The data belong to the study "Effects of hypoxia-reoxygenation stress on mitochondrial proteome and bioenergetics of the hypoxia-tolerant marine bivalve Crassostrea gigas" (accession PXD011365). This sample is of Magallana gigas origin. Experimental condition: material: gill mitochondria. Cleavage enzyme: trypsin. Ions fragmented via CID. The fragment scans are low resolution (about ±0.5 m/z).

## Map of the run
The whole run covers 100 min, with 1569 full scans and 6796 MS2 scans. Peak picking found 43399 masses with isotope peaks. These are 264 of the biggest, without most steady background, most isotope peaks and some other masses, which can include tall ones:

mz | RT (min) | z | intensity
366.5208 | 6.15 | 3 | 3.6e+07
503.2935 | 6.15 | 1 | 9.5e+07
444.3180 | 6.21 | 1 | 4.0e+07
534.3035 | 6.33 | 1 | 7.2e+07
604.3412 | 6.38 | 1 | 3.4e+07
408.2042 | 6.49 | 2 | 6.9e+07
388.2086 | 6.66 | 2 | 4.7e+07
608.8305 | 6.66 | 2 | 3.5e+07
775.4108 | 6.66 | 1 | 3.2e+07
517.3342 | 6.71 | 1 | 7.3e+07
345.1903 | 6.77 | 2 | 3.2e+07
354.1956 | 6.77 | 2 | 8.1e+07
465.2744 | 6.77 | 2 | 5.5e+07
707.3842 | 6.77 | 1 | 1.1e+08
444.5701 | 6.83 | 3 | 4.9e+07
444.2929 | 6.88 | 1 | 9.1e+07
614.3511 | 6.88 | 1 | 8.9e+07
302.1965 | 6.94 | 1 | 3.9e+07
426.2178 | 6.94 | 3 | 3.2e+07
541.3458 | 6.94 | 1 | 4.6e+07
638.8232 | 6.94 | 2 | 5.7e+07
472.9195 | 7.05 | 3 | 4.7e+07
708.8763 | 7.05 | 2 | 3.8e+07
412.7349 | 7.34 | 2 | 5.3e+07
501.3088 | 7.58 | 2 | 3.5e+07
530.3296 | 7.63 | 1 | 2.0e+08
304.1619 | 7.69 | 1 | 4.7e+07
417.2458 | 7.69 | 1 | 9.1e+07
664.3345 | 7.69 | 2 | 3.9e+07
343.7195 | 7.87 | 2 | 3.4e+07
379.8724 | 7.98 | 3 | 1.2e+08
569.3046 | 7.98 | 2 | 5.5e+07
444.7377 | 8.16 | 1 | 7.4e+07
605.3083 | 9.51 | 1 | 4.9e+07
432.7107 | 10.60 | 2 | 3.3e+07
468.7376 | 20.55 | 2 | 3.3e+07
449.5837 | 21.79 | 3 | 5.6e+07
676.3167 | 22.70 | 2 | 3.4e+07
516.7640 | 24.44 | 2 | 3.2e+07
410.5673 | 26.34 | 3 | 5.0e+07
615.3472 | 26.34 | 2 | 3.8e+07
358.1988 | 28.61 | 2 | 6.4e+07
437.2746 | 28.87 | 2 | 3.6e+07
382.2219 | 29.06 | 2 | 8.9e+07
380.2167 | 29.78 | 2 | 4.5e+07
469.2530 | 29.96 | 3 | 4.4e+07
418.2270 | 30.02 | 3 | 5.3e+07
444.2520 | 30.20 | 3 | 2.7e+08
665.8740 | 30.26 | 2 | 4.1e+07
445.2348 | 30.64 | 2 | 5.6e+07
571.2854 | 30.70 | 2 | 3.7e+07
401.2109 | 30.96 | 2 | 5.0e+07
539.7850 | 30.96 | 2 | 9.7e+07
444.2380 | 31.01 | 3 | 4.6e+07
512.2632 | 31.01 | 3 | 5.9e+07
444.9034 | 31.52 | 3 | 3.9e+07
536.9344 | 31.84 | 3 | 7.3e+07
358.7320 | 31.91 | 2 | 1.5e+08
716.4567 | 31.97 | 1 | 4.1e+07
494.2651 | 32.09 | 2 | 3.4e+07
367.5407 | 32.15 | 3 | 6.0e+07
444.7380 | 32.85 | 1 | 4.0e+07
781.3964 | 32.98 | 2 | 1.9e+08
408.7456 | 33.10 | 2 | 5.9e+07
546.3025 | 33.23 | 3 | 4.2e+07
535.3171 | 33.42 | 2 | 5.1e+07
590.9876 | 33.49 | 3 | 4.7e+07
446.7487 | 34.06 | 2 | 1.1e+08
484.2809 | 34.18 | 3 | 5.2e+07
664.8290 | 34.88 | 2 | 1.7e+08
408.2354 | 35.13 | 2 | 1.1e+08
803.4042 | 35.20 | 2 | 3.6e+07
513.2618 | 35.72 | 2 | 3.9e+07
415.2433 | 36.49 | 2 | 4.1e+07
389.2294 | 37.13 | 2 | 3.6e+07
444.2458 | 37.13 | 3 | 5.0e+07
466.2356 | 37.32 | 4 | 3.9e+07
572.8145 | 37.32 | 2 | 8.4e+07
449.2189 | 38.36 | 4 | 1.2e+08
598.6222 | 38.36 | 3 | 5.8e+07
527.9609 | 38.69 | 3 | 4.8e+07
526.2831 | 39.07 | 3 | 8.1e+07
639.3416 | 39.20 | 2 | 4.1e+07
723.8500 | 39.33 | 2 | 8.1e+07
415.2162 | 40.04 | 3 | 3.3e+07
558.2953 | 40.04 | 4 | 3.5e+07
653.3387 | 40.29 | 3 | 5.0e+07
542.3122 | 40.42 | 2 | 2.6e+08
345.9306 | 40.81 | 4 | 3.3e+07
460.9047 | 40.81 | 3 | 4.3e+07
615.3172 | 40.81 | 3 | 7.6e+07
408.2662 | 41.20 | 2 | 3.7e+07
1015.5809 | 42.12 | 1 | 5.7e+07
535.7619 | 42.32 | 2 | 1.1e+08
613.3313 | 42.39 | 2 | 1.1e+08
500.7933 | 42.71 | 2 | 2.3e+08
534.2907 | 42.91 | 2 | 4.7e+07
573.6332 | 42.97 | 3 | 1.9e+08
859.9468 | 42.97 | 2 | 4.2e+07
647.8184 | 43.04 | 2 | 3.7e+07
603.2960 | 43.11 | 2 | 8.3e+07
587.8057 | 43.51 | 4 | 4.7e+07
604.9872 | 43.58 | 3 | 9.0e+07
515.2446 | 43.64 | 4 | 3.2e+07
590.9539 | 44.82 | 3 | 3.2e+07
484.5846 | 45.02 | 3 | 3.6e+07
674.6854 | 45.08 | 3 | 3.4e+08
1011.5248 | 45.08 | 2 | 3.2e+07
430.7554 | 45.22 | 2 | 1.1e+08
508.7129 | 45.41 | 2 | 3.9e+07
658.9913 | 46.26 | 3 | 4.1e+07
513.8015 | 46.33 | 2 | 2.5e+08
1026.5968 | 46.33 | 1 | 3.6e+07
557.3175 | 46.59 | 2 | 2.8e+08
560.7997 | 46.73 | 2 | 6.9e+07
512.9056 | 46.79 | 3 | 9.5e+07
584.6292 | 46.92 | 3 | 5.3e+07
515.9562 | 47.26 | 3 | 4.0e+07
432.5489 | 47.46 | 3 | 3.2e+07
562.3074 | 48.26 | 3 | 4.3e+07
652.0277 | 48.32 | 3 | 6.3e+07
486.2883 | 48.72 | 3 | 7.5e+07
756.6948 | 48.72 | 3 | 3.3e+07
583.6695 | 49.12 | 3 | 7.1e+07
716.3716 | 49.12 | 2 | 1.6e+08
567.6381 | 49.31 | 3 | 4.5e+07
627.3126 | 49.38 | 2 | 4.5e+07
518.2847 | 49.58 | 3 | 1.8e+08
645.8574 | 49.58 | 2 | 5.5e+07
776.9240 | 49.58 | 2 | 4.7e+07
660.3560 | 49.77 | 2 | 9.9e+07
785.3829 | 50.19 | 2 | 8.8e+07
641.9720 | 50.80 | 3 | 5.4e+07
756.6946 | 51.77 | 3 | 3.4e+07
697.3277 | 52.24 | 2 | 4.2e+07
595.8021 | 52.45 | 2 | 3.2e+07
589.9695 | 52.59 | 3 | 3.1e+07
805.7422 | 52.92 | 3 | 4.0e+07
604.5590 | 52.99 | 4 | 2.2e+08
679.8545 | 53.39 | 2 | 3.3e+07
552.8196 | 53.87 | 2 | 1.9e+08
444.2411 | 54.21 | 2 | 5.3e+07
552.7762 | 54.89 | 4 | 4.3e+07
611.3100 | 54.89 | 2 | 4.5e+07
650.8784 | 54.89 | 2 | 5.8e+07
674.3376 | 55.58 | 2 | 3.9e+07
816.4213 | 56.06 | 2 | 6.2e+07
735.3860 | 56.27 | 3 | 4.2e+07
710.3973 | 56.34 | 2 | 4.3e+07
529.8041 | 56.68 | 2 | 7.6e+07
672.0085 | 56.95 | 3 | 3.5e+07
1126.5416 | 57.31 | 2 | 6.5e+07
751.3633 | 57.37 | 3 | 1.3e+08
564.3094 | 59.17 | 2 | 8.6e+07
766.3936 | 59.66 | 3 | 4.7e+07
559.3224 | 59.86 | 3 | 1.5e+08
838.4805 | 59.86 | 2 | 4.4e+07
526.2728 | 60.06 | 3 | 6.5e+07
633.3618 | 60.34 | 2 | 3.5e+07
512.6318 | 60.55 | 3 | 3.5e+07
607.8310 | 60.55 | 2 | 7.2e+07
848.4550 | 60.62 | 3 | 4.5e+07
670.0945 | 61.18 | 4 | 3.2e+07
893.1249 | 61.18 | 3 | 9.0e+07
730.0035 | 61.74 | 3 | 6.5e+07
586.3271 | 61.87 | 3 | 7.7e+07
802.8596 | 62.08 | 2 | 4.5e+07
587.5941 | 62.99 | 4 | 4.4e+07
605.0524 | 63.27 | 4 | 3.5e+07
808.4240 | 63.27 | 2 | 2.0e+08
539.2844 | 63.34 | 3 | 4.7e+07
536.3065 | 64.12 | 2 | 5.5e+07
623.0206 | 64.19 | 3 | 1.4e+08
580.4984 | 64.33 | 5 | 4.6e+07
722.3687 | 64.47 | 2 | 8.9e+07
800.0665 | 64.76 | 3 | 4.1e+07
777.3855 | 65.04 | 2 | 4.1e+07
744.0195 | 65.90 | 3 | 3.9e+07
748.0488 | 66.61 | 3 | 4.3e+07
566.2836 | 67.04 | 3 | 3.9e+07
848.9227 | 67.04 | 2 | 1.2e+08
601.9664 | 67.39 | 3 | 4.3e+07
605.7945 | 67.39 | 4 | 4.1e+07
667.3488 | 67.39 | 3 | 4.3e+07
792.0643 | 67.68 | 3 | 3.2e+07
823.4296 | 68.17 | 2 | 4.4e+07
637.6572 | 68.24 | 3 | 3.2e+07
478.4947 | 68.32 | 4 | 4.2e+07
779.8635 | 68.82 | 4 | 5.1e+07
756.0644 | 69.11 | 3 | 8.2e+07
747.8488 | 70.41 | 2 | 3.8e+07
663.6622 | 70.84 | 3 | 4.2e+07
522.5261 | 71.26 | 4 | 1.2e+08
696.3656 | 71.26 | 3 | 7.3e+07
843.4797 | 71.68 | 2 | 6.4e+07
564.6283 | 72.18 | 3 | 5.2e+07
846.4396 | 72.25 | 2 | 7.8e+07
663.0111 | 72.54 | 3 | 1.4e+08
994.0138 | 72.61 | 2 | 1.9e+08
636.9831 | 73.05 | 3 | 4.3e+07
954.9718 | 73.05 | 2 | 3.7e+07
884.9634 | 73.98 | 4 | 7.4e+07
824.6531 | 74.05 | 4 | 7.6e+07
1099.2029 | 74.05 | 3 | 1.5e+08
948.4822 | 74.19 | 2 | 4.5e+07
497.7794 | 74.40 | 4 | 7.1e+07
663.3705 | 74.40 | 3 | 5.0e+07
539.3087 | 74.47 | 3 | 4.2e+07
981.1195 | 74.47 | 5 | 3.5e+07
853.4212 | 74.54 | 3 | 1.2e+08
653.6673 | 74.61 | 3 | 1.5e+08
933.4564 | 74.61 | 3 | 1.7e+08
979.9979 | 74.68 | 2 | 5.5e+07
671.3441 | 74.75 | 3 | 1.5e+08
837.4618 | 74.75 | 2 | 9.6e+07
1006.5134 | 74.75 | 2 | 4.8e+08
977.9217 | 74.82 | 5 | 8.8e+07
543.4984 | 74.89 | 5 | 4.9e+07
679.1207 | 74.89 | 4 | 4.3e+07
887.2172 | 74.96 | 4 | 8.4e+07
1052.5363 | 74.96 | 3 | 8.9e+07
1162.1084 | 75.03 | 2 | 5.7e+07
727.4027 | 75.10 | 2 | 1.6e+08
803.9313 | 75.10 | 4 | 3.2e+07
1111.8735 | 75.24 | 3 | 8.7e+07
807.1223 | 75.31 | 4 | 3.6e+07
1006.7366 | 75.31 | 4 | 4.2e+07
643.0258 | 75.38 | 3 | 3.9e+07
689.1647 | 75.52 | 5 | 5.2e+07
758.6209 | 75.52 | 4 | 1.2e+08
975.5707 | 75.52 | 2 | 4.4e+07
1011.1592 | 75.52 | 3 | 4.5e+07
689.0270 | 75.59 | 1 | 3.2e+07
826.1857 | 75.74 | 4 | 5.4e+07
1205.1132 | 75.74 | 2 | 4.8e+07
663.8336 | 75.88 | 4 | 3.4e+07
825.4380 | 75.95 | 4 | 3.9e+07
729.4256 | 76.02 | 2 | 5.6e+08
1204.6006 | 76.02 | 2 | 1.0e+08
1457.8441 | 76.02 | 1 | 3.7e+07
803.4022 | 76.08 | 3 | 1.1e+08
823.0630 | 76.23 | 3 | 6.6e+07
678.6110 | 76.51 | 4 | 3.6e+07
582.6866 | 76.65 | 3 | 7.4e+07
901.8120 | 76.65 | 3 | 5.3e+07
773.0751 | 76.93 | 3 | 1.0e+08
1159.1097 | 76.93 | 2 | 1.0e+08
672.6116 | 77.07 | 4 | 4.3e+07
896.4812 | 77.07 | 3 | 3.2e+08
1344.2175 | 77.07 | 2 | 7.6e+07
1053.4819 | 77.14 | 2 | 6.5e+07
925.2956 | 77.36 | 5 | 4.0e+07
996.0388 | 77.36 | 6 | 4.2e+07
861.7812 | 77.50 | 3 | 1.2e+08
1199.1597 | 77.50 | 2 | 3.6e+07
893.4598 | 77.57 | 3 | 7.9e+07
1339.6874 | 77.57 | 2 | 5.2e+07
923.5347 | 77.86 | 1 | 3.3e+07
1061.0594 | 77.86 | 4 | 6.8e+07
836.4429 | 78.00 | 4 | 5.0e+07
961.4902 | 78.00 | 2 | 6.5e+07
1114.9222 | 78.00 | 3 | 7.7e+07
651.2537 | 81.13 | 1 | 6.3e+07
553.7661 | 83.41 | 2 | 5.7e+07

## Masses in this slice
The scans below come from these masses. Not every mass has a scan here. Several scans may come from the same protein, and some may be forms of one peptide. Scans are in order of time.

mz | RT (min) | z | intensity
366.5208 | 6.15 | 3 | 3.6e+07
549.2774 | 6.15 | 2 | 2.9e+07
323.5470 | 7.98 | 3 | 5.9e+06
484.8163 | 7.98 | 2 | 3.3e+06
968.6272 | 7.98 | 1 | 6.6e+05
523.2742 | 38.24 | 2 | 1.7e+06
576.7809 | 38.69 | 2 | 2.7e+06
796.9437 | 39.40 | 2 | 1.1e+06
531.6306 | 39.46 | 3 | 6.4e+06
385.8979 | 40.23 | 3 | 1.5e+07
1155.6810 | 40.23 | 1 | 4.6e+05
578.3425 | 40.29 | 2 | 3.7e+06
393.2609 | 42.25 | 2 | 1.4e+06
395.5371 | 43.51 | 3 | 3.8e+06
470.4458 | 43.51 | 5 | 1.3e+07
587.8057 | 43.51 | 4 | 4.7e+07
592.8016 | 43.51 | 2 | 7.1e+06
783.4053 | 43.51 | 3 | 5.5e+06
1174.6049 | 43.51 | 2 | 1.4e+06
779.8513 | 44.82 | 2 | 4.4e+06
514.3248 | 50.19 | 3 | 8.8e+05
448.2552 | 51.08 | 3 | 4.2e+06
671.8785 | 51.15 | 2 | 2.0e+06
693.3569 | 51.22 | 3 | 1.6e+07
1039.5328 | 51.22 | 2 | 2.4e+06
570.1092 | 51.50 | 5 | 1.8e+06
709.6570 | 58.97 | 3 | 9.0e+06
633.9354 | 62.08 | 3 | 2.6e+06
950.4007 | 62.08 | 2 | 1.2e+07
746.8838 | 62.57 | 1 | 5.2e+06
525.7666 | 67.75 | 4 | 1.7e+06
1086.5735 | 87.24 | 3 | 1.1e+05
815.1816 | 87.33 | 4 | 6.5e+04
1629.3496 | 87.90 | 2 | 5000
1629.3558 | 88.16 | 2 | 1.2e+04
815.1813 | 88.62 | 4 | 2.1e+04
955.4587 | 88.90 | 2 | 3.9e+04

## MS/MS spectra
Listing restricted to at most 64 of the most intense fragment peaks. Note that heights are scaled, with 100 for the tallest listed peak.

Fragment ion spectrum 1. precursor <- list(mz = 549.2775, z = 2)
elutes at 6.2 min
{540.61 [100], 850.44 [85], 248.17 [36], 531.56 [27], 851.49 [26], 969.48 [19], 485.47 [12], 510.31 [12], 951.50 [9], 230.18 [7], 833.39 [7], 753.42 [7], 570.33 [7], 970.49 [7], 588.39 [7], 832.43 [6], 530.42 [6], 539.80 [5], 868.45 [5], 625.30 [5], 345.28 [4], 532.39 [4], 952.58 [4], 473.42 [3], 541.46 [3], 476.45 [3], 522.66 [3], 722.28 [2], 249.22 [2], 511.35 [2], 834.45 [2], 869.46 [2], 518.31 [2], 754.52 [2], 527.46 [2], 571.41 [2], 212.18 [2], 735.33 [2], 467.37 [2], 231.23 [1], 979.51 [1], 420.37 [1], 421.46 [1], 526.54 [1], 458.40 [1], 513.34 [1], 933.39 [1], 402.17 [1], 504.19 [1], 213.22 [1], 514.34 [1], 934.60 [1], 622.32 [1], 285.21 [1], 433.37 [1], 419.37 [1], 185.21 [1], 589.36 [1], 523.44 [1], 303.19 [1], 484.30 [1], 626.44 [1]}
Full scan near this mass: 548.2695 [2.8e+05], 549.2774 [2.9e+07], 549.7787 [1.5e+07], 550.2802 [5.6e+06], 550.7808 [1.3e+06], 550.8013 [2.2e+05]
Best match: KTDKDFDTK
Probability: 99%
What each peak is:
248.17 y2
510.31 y4
625.30 y5
753.42 y6
868.45 y7
969.48 y8
485.47 y8^2
473.42 b4
588.39 b5
850.44 b7
951.50 b8
570.33 b5-H2O
832.43 b7-H2O
833.39 b7-NH3
540.61 precursor-H2O^2
511.35 y4 iso1
589.36 b5 iso1
626.44 y5 iso1
754.52 y6 iso1
834.45 b7-NH3 iso1
851.49 b7 iso1
869.46 y7 iso1
952.58 b8 iso1
970.49 y8 iso1

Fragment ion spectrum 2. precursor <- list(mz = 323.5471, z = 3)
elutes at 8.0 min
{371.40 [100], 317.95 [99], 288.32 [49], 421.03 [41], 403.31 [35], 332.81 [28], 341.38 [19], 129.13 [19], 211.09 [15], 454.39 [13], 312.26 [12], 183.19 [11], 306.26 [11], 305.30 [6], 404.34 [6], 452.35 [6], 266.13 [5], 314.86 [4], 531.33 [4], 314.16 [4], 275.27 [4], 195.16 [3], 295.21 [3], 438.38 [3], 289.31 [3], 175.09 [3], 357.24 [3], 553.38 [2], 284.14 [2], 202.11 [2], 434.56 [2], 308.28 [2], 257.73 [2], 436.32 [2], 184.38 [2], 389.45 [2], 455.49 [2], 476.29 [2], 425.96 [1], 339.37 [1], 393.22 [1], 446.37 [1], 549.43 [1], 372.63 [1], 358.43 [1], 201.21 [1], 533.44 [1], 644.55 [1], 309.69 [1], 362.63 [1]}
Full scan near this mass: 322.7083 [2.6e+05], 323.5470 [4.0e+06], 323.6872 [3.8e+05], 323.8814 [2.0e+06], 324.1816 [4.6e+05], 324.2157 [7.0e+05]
Best match: KVPLKDLR
Probability: 99%
What each peak is:
175.09 y1
288.32 y2
403.31 y3
531.33 y4
266.13 y4^2
371.40 y6^2
421.03 y7^2
438.38 b4
341.38 b6^2
317.95 precursor-H2O^3
404.34 y3 iso1

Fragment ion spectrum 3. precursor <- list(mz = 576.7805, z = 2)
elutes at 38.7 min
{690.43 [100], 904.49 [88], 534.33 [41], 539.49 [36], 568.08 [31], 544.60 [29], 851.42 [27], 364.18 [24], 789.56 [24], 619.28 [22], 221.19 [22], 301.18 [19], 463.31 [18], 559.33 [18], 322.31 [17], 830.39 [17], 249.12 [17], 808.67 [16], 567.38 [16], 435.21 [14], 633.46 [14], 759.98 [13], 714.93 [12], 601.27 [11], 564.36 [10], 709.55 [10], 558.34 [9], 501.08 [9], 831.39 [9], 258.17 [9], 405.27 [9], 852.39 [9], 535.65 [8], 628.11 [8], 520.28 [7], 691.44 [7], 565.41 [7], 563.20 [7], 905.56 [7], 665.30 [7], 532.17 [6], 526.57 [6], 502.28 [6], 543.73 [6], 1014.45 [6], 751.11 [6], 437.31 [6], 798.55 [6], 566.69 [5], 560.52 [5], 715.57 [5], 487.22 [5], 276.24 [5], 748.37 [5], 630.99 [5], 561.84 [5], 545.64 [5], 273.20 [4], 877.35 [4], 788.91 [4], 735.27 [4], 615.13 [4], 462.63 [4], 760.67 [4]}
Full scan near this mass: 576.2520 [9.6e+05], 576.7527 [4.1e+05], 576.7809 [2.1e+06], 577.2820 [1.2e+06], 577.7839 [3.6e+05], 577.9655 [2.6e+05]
Best match: TFDVGVEETR
Probability: 99%
What each peak is:
276.24 y2
405.27 y3
534.33 y4
633.46 y5
690.43 y6
789.56 y7
904.49 y8
249.12 b2
364.18 b3
463.31 b4
520.28 b5
619.28 b6
748.37 b7
877.35 b8
258.17 y2-H2O
221.19 a2
435.21 a4
568.08 precursor-H2O^2
691.44 y6 iso1
905.56 y8 iso1

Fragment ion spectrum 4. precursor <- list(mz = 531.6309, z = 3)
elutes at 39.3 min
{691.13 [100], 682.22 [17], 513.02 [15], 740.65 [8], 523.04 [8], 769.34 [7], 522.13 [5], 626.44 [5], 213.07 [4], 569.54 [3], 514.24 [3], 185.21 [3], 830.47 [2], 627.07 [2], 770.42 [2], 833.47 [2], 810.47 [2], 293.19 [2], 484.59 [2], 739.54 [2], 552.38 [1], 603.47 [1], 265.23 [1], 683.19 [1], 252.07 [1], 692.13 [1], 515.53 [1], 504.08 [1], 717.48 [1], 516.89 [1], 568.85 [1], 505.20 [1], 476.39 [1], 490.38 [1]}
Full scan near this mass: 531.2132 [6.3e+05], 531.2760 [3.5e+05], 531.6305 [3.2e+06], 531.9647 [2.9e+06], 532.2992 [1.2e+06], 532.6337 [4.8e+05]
Best match: LVENIGNHLINTQK
Probability: 90%
What each peak is:
513.02 y9^2
691.13 y12^2
213.07 b2
682.22 y12-H2O^2
185.21 a2

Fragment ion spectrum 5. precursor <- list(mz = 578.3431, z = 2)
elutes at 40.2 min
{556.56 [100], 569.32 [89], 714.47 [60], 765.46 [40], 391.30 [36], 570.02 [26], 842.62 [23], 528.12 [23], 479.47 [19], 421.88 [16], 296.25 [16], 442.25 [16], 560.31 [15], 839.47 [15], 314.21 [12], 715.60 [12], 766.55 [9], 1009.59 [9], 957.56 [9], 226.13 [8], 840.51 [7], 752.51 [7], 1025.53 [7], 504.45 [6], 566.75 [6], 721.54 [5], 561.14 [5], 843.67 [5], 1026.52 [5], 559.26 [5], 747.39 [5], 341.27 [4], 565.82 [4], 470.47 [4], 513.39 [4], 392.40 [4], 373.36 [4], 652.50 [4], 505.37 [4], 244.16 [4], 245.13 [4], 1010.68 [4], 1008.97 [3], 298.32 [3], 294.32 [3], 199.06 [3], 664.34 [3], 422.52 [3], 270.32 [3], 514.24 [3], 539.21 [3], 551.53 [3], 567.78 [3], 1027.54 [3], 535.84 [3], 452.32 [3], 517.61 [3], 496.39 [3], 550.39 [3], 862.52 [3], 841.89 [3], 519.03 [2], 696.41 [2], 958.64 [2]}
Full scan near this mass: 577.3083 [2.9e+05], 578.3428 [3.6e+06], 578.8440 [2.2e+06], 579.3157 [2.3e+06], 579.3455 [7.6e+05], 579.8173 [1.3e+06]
Best match: TPDKPILPFK
Probability: 99%
What each peak is:
294.32 y2
391.30 y3
504.45 y4
714.47 y6
842.62 y7
421.88 y7^2
957.56 y8
479.47 y8^2
528.12 y9^2
199.06 b2
314.21 b3
442.25 b4
539.21 b5
652.50 b6
765.46 b7
862.52 b8
1009.59 b9
296.25 b3-H2O
747.39 b7-H2O
569.32 precursor-H2O^2
392.40 y3 iso1
715.60 y6 iso1
766.55 b7 iso1
843.67 y7 iso1
958.64 y8 iso1
1010.68 b9 iso1

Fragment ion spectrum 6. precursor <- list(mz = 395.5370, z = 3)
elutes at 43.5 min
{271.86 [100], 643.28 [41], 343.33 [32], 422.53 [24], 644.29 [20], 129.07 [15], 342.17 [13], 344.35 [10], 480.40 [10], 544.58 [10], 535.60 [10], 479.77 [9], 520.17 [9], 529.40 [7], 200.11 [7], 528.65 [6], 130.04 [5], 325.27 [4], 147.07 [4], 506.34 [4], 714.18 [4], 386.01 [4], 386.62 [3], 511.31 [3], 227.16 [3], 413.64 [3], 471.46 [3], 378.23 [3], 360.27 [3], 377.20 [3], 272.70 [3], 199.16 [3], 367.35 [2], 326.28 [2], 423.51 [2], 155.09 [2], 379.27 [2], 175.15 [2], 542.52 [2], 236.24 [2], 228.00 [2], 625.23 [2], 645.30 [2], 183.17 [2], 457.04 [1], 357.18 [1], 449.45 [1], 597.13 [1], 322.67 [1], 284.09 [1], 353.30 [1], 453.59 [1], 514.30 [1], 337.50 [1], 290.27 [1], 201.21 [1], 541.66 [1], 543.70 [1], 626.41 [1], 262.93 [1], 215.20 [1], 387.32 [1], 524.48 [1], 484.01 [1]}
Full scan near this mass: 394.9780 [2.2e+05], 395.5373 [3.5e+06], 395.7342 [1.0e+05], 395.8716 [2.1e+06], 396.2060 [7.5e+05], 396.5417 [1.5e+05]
Best match: PEDWDAKPVK
Probability: 99%
What each peak is:
147.07 y1
343.33 y3
471.46 y4
271.86 y5^2
422.53 y7^2
479.77 y8^2
544.58 y9^2
227.16 b2
342.17 b3
643.28 b5
714.18 b6
520.17 b9^2
129.07 y1-H2O
199.16 a2
644.29 b5 iso1

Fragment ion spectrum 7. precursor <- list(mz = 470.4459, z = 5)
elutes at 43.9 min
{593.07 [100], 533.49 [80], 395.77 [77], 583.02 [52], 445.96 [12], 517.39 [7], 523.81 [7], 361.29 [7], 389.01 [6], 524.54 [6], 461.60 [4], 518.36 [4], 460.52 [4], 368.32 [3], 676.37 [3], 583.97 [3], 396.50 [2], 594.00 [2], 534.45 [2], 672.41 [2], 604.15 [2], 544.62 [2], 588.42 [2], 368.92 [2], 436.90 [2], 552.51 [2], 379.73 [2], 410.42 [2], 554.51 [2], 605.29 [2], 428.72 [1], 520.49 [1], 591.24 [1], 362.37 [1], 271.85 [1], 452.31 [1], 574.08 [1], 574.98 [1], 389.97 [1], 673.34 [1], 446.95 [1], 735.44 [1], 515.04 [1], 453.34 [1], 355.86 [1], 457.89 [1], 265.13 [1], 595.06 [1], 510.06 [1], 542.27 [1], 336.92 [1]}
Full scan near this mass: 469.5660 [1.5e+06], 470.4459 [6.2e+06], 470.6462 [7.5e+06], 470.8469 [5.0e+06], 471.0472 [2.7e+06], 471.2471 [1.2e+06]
Best match: LKPHLMSEEVPEDWDAKPVK
Probability: 90%
What each peak is:
593.07 y10^2
395.77 y10^3
533.49 b9^2
583.02 b10^2

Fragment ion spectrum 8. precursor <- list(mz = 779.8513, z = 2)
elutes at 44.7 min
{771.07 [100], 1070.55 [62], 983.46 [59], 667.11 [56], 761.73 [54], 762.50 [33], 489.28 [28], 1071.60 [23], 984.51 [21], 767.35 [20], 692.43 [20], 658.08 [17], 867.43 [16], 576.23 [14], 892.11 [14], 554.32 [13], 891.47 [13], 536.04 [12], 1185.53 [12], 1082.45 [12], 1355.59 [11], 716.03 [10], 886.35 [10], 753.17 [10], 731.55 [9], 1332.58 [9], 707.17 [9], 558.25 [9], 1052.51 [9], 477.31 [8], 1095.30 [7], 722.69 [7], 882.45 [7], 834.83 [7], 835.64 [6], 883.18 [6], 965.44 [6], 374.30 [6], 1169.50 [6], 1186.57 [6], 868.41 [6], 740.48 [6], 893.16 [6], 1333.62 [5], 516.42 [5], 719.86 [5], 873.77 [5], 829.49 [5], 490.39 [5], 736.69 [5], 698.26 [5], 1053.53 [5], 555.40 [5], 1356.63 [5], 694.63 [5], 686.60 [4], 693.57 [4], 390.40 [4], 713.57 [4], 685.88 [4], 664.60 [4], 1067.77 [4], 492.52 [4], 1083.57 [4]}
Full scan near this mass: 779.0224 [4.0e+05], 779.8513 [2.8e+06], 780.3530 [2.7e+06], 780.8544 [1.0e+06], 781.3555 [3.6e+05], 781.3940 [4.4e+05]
Best match: no peptide assigned

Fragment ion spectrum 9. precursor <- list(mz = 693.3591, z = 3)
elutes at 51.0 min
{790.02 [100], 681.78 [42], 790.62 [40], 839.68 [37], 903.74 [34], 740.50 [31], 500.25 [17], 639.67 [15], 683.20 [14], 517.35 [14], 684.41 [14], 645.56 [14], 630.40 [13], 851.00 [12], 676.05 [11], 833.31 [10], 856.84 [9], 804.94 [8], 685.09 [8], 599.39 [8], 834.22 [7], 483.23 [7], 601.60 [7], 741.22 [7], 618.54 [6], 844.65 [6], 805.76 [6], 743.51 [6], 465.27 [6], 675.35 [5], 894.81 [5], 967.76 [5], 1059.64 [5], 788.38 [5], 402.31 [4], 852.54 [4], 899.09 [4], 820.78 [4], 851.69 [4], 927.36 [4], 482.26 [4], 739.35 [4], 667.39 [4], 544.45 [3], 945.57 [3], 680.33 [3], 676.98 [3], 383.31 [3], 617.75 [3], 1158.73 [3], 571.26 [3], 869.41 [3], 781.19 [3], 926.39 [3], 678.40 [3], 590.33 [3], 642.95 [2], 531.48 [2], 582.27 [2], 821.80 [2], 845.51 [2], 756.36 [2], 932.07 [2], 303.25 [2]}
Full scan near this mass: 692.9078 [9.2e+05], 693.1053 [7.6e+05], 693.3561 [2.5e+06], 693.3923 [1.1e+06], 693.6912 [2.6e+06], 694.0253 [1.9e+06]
Best match: GSQQVVDYNGERTLEALAK
Probability: 99%
What each peak is:
402.31 y4
531.48 y5
544.45 y10^2
683.20 y12^2
740.50 y13^2
790.02 y14^2
839.68 y15^2
903.74 y16^2
645.56 y17^3
500.25 b5
599.39 b6
667.39 b12^2
482.26 b5-H2O
483.23 b5-NH3
582.27 b6-NH3
639.67 y17-H2O^3 or y17-NH3^3

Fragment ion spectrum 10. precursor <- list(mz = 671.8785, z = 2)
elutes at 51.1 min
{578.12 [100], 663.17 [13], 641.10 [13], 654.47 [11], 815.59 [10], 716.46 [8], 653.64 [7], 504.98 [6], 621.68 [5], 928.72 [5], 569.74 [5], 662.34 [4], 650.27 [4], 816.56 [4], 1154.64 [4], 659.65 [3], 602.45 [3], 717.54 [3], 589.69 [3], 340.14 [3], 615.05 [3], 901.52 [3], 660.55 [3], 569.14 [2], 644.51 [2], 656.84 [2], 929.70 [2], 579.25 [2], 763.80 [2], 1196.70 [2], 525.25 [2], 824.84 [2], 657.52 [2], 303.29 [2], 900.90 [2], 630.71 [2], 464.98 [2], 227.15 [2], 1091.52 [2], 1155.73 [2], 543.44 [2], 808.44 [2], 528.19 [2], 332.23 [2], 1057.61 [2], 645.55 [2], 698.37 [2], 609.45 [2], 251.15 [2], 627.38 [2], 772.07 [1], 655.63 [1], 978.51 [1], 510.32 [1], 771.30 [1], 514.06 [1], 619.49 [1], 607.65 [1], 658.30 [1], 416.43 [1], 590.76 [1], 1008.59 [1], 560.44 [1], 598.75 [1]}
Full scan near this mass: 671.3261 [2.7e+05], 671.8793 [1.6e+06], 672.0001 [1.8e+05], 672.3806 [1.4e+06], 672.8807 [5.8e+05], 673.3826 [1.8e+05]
Best match: TSPEIVNWLRK
Probability: 99%
What each peak is:
602.45 y4
716.46 y5
815.59 y6
928.72 y7
1154.64 y9
578.12 y9^2
1196.70 b10
663.17 precursor-H2O^2
717.54 y5 iso1
816.56 y6 iso1
929.70 y7 iso1
1155.73 y9 iso1

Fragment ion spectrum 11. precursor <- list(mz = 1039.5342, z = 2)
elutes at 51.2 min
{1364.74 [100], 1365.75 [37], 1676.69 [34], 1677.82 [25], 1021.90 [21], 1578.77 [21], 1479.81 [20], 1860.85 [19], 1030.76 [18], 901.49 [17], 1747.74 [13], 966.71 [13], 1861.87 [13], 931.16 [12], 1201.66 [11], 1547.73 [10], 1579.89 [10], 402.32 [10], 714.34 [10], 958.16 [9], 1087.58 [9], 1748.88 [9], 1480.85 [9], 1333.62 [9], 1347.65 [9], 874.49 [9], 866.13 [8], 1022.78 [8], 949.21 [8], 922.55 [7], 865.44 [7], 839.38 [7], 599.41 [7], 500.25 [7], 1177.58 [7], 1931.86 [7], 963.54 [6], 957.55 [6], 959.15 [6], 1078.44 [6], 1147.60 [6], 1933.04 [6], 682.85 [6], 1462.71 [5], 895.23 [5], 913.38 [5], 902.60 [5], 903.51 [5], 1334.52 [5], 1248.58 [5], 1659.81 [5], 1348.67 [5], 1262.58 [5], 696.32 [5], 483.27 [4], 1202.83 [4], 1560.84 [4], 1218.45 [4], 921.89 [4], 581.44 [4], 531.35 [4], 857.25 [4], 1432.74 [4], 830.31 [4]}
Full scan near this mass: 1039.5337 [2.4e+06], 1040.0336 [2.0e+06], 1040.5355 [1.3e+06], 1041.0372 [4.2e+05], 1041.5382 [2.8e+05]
The same neutral mass as scan 9, at another charge and at about the same time. Recurring here: scan 9's b5, b6, y4, y5 and y12^2.
Best match: GSQQVVDYNGERTLEALAK
Probability: 99%
What each peak is:
402.32 y4
531.35 y5
901.49 y8
1087.58 y10
1201.66 y11
1364.74 y12
682.85 y12^2
1479.81 y13
1578.77 y14
500.25 b5
599.41 b6
714.34 b7
1177.58 b11
1333.62 b12
1547.73 b14
1676.69 b15
1747.74 b16
874.49 b16^2
1860.85 b17
931.16 b17^2
1931.86 b18
966.71 b18^2
1347.65 y12-NH3
1462.71 y13-NH3
1560.84 y14-H2O
483.27 b5-NH3
581.44 b6-H2O
696.32 b7-H2O
963.54 a9
1030.76 precursor-H2O^2
902.60 y8 iso1
1202.83 y11 iso1
1334.52 b12 iso1
1348.67 y12-NH3 iso1
1365.75 y12 iso1
1480.85 y13 iso1
1579.89 y14 iso1
1748.88 b16 iso1
1861.87 b17 iso1
1933.04 b18 iso1

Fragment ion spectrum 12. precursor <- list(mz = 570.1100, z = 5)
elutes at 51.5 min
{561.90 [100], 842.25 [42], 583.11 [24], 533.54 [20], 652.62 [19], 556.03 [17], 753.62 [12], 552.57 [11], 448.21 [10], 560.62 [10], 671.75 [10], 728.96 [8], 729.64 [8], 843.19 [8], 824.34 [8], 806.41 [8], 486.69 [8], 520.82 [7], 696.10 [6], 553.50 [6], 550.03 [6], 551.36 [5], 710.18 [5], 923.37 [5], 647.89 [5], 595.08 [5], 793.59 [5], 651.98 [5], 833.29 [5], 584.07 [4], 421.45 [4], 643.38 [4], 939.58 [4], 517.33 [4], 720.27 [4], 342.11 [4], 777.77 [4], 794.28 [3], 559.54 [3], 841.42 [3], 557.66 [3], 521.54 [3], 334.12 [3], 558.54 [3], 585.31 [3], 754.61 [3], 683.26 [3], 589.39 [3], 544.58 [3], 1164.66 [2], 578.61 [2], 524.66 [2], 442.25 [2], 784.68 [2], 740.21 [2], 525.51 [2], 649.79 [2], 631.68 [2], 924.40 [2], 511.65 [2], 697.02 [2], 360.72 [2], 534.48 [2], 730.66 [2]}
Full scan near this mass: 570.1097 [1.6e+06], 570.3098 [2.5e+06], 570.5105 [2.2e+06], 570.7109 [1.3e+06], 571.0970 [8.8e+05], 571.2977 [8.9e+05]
Relative to scan 7, the neutral mass is about 498.32 Da heavier. The peaks in common include that scan's b9^2 and b10^2. Moved by the same mass, divided by the ion's charge: scan 7's y10^2 to 842.25 (y15^2 here), y10^3 to 561.90 (y15^3 here).
Best match: LKPHLMSEEVPEDWDAKPVKTLVGK
Probability: 99%
What each peak is:
517.33 y5
841.42 y8
671.75 y12^2
728.96 y13^2
793.59 y14^2
842.25 y15^2
561.90 y15^3
589.39 b5
533.54 b9^2
1164.66 b10
583.11 b10^2
939.58 b16^2
448.21 y12^3 or a4
556.03 y15-H2O^3 or y15-NH3^3
753.62 b13^2 or y20^3

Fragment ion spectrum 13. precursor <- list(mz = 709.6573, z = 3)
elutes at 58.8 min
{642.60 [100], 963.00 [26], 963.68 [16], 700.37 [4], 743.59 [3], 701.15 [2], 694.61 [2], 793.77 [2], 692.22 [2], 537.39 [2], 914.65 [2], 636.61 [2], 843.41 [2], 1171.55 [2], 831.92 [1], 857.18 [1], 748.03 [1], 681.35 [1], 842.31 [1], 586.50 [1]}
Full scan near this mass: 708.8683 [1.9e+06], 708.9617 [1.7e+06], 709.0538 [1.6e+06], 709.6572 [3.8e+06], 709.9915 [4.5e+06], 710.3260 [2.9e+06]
Best match: SDPDNLFETDEEGFERVK
Probability: 60%
What each peak is:
743.59 y12^2
963.00 y16^2
642.60 y16^3

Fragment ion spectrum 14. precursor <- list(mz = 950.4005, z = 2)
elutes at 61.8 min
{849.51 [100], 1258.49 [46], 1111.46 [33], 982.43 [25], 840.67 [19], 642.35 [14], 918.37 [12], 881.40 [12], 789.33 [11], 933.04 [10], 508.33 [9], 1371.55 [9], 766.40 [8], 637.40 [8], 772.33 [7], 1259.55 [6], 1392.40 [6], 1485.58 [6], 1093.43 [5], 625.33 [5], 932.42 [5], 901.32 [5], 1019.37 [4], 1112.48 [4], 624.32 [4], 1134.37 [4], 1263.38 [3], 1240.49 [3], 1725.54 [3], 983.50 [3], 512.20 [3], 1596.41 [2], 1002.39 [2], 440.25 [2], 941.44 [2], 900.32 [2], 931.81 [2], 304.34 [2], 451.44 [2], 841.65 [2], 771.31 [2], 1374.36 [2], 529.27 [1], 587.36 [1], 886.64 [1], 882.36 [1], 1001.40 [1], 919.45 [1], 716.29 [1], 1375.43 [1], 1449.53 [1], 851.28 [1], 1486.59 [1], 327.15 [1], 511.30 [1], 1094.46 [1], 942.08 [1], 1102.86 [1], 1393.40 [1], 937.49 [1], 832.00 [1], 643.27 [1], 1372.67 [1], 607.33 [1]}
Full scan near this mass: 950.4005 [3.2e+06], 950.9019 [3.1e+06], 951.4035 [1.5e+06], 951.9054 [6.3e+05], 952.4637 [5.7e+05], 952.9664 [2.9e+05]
Best match: SDPDNLFETDEEGFER
Probability: 99%
What each peak is:
508.33 y4
637.40 y5
766.40 y6
881.40 y7
982.43 y8
1111.46 y9
1258.49 y10
1371.55 y11
1485.58 y12
849.51 y14^2
642.35 b6
789.33 b7
918.37 b8
1019.37 b9
1134.37 b10
1263.38 b11
1392.40 b12
1449.53 b13
1596.41 b14
1725.54 b15
1093.43 y9-H2O
1240.49 y10-H2O
840.67 y14-H2O^2
512.20 b5-NH3
624.32 b6-H2O
625.33 b6-NH3
772.33 b7-NH3
900.32 b8-H2O
901.32 b8-NH3
1002.39 b9-NH3
941.44 precursor-H2O^2
643.27 b6 iso1
882.36 y7 iso1
919.45 b8 iso1
983.50 y8 iso1
1112.48 y9 iso1
1259.55 y10 iso1
1372.67 y11 iso1
1393.40 b12 iso1
1486.59 y12 iso1

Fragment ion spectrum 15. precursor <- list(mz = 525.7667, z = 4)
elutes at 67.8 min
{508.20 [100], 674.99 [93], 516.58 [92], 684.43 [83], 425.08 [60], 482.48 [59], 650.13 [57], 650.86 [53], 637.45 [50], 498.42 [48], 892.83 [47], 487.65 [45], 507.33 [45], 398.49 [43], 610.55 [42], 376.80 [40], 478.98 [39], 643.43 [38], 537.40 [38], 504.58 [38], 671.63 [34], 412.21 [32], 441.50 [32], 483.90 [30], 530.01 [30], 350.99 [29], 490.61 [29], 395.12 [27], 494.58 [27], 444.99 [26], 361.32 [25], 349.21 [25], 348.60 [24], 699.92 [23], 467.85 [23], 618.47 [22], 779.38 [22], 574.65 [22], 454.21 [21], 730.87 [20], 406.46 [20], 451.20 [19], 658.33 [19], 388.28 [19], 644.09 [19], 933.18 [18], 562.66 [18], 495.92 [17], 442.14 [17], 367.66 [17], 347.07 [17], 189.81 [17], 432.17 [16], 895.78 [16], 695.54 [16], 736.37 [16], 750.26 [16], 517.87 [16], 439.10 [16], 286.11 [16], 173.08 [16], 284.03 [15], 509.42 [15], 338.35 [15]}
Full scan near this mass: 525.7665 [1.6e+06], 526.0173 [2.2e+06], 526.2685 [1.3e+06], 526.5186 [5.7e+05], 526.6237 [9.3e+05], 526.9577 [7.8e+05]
Best match: none found

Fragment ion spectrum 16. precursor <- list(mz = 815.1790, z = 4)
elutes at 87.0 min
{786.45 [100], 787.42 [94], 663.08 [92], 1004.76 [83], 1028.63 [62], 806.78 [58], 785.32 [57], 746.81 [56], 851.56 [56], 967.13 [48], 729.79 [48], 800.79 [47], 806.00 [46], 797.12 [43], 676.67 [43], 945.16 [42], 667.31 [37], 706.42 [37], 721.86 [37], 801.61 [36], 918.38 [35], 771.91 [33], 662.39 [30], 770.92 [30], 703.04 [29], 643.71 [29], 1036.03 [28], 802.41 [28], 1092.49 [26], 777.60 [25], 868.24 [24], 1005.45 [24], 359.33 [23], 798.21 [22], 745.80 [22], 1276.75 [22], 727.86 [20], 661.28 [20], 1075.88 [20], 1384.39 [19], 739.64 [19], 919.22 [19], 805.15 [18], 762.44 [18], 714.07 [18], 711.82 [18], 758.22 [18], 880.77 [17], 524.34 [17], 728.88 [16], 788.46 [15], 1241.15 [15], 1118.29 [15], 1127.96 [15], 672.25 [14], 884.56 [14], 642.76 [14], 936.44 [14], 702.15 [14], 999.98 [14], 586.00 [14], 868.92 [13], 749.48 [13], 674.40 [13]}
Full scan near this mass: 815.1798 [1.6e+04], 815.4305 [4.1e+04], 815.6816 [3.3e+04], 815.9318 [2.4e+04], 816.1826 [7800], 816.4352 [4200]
Best match: FLTSMWMSFVLFMITAYIANLASFLIAR
Probability: 90%
What each peak is:
359.33 y3
706.42 y6
777.60 y7
1004.76 y9
1075.88 y10
676.67 y12^2
762.44 y14^2
884.56 y16^2
868.24 b14^2
918.38 b15^2
1092.49 b18^2
1127.96 b19^2
1241.15 b21^2
1276.75 b22^2
945.16 b16-H2O^2

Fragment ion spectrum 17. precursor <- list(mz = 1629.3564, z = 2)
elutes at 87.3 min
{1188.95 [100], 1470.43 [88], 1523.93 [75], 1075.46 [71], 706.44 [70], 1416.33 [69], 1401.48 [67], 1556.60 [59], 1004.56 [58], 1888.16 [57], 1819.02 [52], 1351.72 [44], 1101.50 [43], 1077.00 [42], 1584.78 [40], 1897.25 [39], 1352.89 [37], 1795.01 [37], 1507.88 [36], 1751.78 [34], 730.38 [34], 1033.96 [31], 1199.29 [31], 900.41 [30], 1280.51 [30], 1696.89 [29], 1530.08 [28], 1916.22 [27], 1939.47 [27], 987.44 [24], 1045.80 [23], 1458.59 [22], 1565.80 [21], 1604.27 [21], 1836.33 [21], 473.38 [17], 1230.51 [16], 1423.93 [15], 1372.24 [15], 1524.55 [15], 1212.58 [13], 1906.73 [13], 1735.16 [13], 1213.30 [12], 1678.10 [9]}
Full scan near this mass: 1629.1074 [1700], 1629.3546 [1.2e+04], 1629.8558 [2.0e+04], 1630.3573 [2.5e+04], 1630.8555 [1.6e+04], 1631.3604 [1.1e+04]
Same neutral mass as scan 16, at another charge and at about the same time. The peaks in common include that scan's y6, y9 and y10.
Best match: FLTSMWMSFVLFMITAYIANLASFLIAR
Probability: 90%
What each peak is:
706.44 y6
1004.56 y9
1075.46 y10
1188.95 y11
1351.72 y12
1523.93 y14
1230.51 b10
1906.73 b16
987.44 y9-NH3
1212.58 b10-H2O
1352.89 y12 iso1

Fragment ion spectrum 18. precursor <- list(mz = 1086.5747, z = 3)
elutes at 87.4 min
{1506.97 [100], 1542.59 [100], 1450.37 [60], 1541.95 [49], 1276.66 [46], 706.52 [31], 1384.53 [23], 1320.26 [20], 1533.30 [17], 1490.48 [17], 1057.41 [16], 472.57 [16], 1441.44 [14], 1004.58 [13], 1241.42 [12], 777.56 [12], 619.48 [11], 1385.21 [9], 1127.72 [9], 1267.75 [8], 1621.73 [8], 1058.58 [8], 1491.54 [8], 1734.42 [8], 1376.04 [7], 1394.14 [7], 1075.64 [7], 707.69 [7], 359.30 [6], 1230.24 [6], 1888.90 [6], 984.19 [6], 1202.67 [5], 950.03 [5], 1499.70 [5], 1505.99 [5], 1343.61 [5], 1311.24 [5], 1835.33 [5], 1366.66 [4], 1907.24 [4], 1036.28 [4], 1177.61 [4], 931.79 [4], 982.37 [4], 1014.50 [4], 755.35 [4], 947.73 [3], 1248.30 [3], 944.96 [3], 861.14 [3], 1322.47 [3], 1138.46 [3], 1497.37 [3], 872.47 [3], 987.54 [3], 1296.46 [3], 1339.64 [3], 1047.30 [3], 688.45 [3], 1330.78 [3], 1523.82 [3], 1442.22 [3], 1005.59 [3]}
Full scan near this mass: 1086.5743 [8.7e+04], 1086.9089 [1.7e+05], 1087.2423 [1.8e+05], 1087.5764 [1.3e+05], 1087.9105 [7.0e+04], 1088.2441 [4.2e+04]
Same neutral mass as scan 17, in a different charge state and at about the same time. The peaks in common include scan 17's y6, y9, y10 and y14.
Best match: FLTSMWMSFVLFMITAYIANLASFLIAR
Probability: 99%
What each peak is:
359.30 y3
472.57 y4
619.48 y5
706.52 y6
777.56 y7
1004.58 y9
1075.64 y10
1523.82 y14
1014.50 y18^2
1339.64 y23^2
1343.61 b11
1621.73 b13
1127.72 b19^2
1241.42 b21^2
1276.66 b22^2
1320.26 b23^2
1450.37 b25^2
1506.97 b26^2
1542.59 b27^2
688.45 y6-H2O
987.54 y9-NH3
1330.78 y23-H2O^2
1888.90 b16-H2O
944.96 b16-H2O^2
1267.75 b22-H2O^2
1311.24 b23-H2O^2
1384.53 b24-H2O^2
1441.44 b25-H2O^2
1533.30 b27-H2O^2
1202.67 a10
1490.48 y26-H2O^2 or b12
707.69 y6 iso1
1005.59 y9 iso1

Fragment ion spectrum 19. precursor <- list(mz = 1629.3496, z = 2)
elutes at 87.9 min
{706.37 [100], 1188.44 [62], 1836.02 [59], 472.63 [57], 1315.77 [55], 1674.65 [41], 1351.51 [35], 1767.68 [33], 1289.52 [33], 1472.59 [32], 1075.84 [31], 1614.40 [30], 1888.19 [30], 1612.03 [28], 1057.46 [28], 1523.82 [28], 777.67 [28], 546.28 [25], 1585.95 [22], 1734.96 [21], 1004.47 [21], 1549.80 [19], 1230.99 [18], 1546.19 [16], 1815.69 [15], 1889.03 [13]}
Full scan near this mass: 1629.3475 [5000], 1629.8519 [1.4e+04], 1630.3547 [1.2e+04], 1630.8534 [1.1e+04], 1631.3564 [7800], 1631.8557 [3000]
Same neutral mass as scan 16, in a different charge state. Recurring here: that scan's y6, y7, y9 and y10.
Best match: FLTSMWMSFVLFMITAYIANLASFLIAR
Probability: 90%
What each peak is:
472.63 y4
706.37 y6
777.67 y7
1004.47 y9
1075.84 y10
1188.44 y11
1351.51 y12
1523.82 y14
1767.68 y16
1734.96 b14
1836.02 b15
1057.46 y10-H2O
1472.59 b12-H2O
1315.77 a11

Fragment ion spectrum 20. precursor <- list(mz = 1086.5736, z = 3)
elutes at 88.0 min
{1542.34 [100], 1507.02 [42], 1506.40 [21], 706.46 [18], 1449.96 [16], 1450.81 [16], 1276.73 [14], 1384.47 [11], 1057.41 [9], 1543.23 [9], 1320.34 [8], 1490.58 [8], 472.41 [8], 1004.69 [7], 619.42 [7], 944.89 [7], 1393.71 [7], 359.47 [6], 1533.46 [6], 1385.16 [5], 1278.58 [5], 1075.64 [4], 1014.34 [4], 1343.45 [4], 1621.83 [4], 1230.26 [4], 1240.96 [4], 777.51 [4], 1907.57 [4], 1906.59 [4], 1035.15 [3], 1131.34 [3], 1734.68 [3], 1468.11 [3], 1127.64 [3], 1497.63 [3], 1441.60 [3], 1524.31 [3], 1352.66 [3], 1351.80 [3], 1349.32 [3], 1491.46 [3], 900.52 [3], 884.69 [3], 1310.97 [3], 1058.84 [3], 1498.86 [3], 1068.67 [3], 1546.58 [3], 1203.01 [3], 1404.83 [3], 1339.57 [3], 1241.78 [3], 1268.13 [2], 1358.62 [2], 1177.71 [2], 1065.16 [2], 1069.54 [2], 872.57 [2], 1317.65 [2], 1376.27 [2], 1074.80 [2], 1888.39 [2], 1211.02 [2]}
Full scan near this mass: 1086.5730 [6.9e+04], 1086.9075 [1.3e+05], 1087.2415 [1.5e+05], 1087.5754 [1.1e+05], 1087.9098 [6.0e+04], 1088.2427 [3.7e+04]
Same neutral mass as scan 17, in a different charge state. Shared peaks include scan 17's y6, y9, y10 and y12.
Best match: FLTSMWMSFVLFMITAYIANLASFLIAR
Probability: 99%
What each peak is:
359.47 y3
472.41 y4
619.42 y5
706.46 y6
777.51 y7
1004.69 y9
1075.64 y10
1351.80 y12
884.69 y16^2
1131.34 b9
1621.83 b13
1734.68 b14
1127.64 b19^2
1276.73 b22^2
1320.34 b23^2
1393.71 b24^2
1449.96 b25^2
1507.02 b26^2
1542.34 b27^2
872.57 y8-H2O
1404.83 y13-H2O
1384.47 b24-H2O^2
1533.46 b27-H2O^2
1490.58 b12 or y26-H2O^2
1352.66 y12 iso1

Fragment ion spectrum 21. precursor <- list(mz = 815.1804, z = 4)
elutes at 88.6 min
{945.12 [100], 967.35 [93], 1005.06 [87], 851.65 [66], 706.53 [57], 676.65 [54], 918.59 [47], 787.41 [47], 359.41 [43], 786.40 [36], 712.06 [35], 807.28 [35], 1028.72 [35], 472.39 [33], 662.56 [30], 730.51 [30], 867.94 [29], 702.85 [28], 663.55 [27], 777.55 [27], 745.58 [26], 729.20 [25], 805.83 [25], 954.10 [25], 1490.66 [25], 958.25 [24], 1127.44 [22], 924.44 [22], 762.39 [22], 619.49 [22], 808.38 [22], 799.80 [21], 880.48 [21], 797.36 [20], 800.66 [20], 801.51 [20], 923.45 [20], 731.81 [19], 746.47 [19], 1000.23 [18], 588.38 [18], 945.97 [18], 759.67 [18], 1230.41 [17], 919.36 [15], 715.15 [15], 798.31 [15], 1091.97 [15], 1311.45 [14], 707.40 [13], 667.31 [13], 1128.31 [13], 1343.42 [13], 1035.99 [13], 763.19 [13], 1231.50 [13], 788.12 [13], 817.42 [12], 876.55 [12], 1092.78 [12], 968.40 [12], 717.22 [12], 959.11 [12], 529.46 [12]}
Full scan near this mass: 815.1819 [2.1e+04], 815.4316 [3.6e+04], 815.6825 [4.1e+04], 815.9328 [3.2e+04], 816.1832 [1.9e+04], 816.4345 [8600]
Same precursor as scan 16, but 2 min later. The peaks in common include scan 16's b14^2, b15^2, y3, y6, y7, y12^2 and y14^2.
Best match: FLTSMWMSFVLFMITAYIANLASFLIAR
Probability: 90%
What each peak is:
359.41 y3
472.39 y4
619.49 y5
706.53 y6
777.55 y7
676.65 y12^2
712.06 y13^2
762.39 y14^2
958.25 y17^2
867.94 b14^2
918.59 b15^2
954.10 b16^2
1035.99 b17^2
945.12 b16-H2O^2
1311.45 b23-H2O^2
707.40 y6 iso1

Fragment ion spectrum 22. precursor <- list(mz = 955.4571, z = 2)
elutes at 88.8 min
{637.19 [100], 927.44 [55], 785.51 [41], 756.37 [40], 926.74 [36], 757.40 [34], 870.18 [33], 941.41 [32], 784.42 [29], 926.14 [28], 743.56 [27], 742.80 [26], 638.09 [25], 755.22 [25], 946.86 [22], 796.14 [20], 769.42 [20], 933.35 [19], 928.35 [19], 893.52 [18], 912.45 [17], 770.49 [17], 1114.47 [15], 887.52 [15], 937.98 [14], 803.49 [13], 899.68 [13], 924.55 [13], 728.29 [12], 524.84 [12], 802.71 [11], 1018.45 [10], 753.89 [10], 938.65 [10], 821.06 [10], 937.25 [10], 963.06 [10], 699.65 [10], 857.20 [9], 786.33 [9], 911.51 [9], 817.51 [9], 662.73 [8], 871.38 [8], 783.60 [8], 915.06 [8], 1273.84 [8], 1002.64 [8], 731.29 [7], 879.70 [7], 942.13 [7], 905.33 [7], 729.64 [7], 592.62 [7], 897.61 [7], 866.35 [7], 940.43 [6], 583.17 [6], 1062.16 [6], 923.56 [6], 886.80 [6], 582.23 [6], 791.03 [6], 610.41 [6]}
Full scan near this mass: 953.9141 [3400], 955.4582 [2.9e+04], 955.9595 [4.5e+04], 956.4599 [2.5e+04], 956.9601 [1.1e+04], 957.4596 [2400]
Best match: unassigned

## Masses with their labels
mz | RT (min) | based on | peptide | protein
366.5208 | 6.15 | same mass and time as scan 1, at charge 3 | KTDKDFDTK | Protein disulfide-isomerase (A0A8W8IB15)
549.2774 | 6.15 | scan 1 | KTDKDFDTK | Protein disulfide-isomerase (A0A8W8IB15)
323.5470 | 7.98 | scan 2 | KVPLKDLR | Glutamate receptor U1 (K1RDQ6)
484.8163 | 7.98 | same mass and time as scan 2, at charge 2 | KVPLKDLR | Glutamate receptor U1 (K1RDQ6)
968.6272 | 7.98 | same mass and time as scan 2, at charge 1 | KVPLKDLR | Glutamate receptor U1 (K1RDQ6)
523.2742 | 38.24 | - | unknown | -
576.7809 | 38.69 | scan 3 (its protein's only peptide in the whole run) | TFDVGVEETR | Collagen alpha-6(VI) chain (K1Q9Z2) (rests on one peptide)
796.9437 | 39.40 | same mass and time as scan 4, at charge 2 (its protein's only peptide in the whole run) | LVENIGNHLINTQK | Catalase (A7L9T8) (rests on one peptide)
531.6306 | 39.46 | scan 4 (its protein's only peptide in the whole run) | LVENIGNHLINTQK | Catalase (A7L9T8) (rests on one peptide)
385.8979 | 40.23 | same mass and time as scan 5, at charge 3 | TPDKPILPFK | Glutamate receptor U1 (K1RDQ6)
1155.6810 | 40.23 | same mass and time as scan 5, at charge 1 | TPDKPILPFK | Glutamate receptor U1 (K1RDQ6)
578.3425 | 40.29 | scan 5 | TPDKPILPFK | Glutamate receptor U1 (K1RDQ6)
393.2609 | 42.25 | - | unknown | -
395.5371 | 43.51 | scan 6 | PEDWDAKPVK | Protein disulfide-isomerase (A0A8W8IB15)
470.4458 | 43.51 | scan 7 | LKPHLMSEEVPEDWDAKPVK | Protein disulfide-isomerase (A0A8W8IB15)
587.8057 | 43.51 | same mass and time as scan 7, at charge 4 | LKPHLMSEEVPEDWDAKPVK | Protein disulfide-isomerase (A0A8W8IB15)
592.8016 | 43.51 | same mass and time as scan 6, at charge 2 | PEDWDAKPVK | Protein disulfide-isomerase (A0A8W8IB15)
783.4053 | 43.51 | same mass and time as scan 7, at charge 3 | LKPHLMSEEVPEDWDAKPVK | Protein disulfide-isomerase (A0A8W8IB15)
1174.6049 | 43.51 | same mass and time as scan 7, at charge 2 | LKPHLMSEEVPEDWDAKPVK | Protein disulfide-isomerase (A0A8W8IB15)
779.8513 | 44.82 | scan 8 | unknown | -
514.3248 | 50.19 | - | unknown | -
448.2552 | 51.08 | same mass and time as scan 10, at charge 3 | TSPEIVNWLRK | Protein disulfide-isomerase (A0A8W8IB15)
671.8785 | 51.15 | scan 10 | TSPEIVNWLRK | Protein disulfide-isomerase (A0A8W8IB15)
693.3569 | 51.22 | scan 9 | GSQQVVDYNGERTLEALAK | Protein disulfide-isomerase (A0A8W8IB15)
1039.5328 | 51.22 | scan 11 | GSQQVVDYNGERTLEALAK | Protein disulfide-isomerase (A0A8W8IB15)
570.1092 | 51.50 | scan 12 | LKPHLMSEEVPEDWDAKPVKTLVGK | Protein disulfide-isomerase (A0A8W8IB15)
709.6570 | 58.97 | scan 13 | SDPDNLFETDEEGFERVK (uncertain) | Glutamate receptor U1 (K1RDQ6), if the peptide is right
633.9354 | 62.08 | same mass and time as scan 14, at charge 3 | SDPDNLFETDEEGFER | Glutamate receptor U1 (K1RDQ6)
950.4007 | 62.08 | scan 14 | SDPDNLFETDEEGFER | Glutamate receptor U1 (K1RDQ6)
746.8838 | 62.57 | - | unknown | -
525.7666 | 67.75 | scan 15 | unknown | -
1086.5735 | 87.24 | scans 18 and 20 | FLTSMWMSFVLFMITAYIANLASFLIAR | Glutamate receptor U1 (K1RDQ6)
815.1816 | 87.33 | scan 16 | FLTSMWMSFVLFMITAYIANLASFLIAR | Glutamate receptor U1 (K1RDQ6)
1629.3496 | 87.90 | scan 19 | FLTSMWMSFVLFMITAYIANLASFLIAR | Glutamate receptor U1 (K1RDQ6)
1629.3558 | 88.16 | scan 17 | FLTSMWMSFVLFMITAYIANLASFLIAR | Glutamate receptor U1 (K1RDQ6)
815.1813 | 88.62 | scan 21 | FLTSMWMSFVLFMITAYIANLASFLIAR | Glutamate receptor U1 (K1RDQ6)
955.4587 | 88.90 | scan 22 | unknown | -

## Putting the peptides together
- Scans 1, 6, 7, 9, 10, 11 and 12: 6 peptides of Protein disulfide-isomerase (A0A8W8IB15, Magallana gigas). These scans cover residues 116-126, 258-266, 346-370 and 444-462 of its 495 residues.
- Scans 2, 5, 14, 16, 17, 18, 19, 20 and 21: 4 peptides of Glutamate receptor U1 (CGI_10003728, K1RDQ6, Magallana gigas). These scans cover residues 276-313, 352-367 and 425-432 of its 529 residues. Scan 13 may belong here too.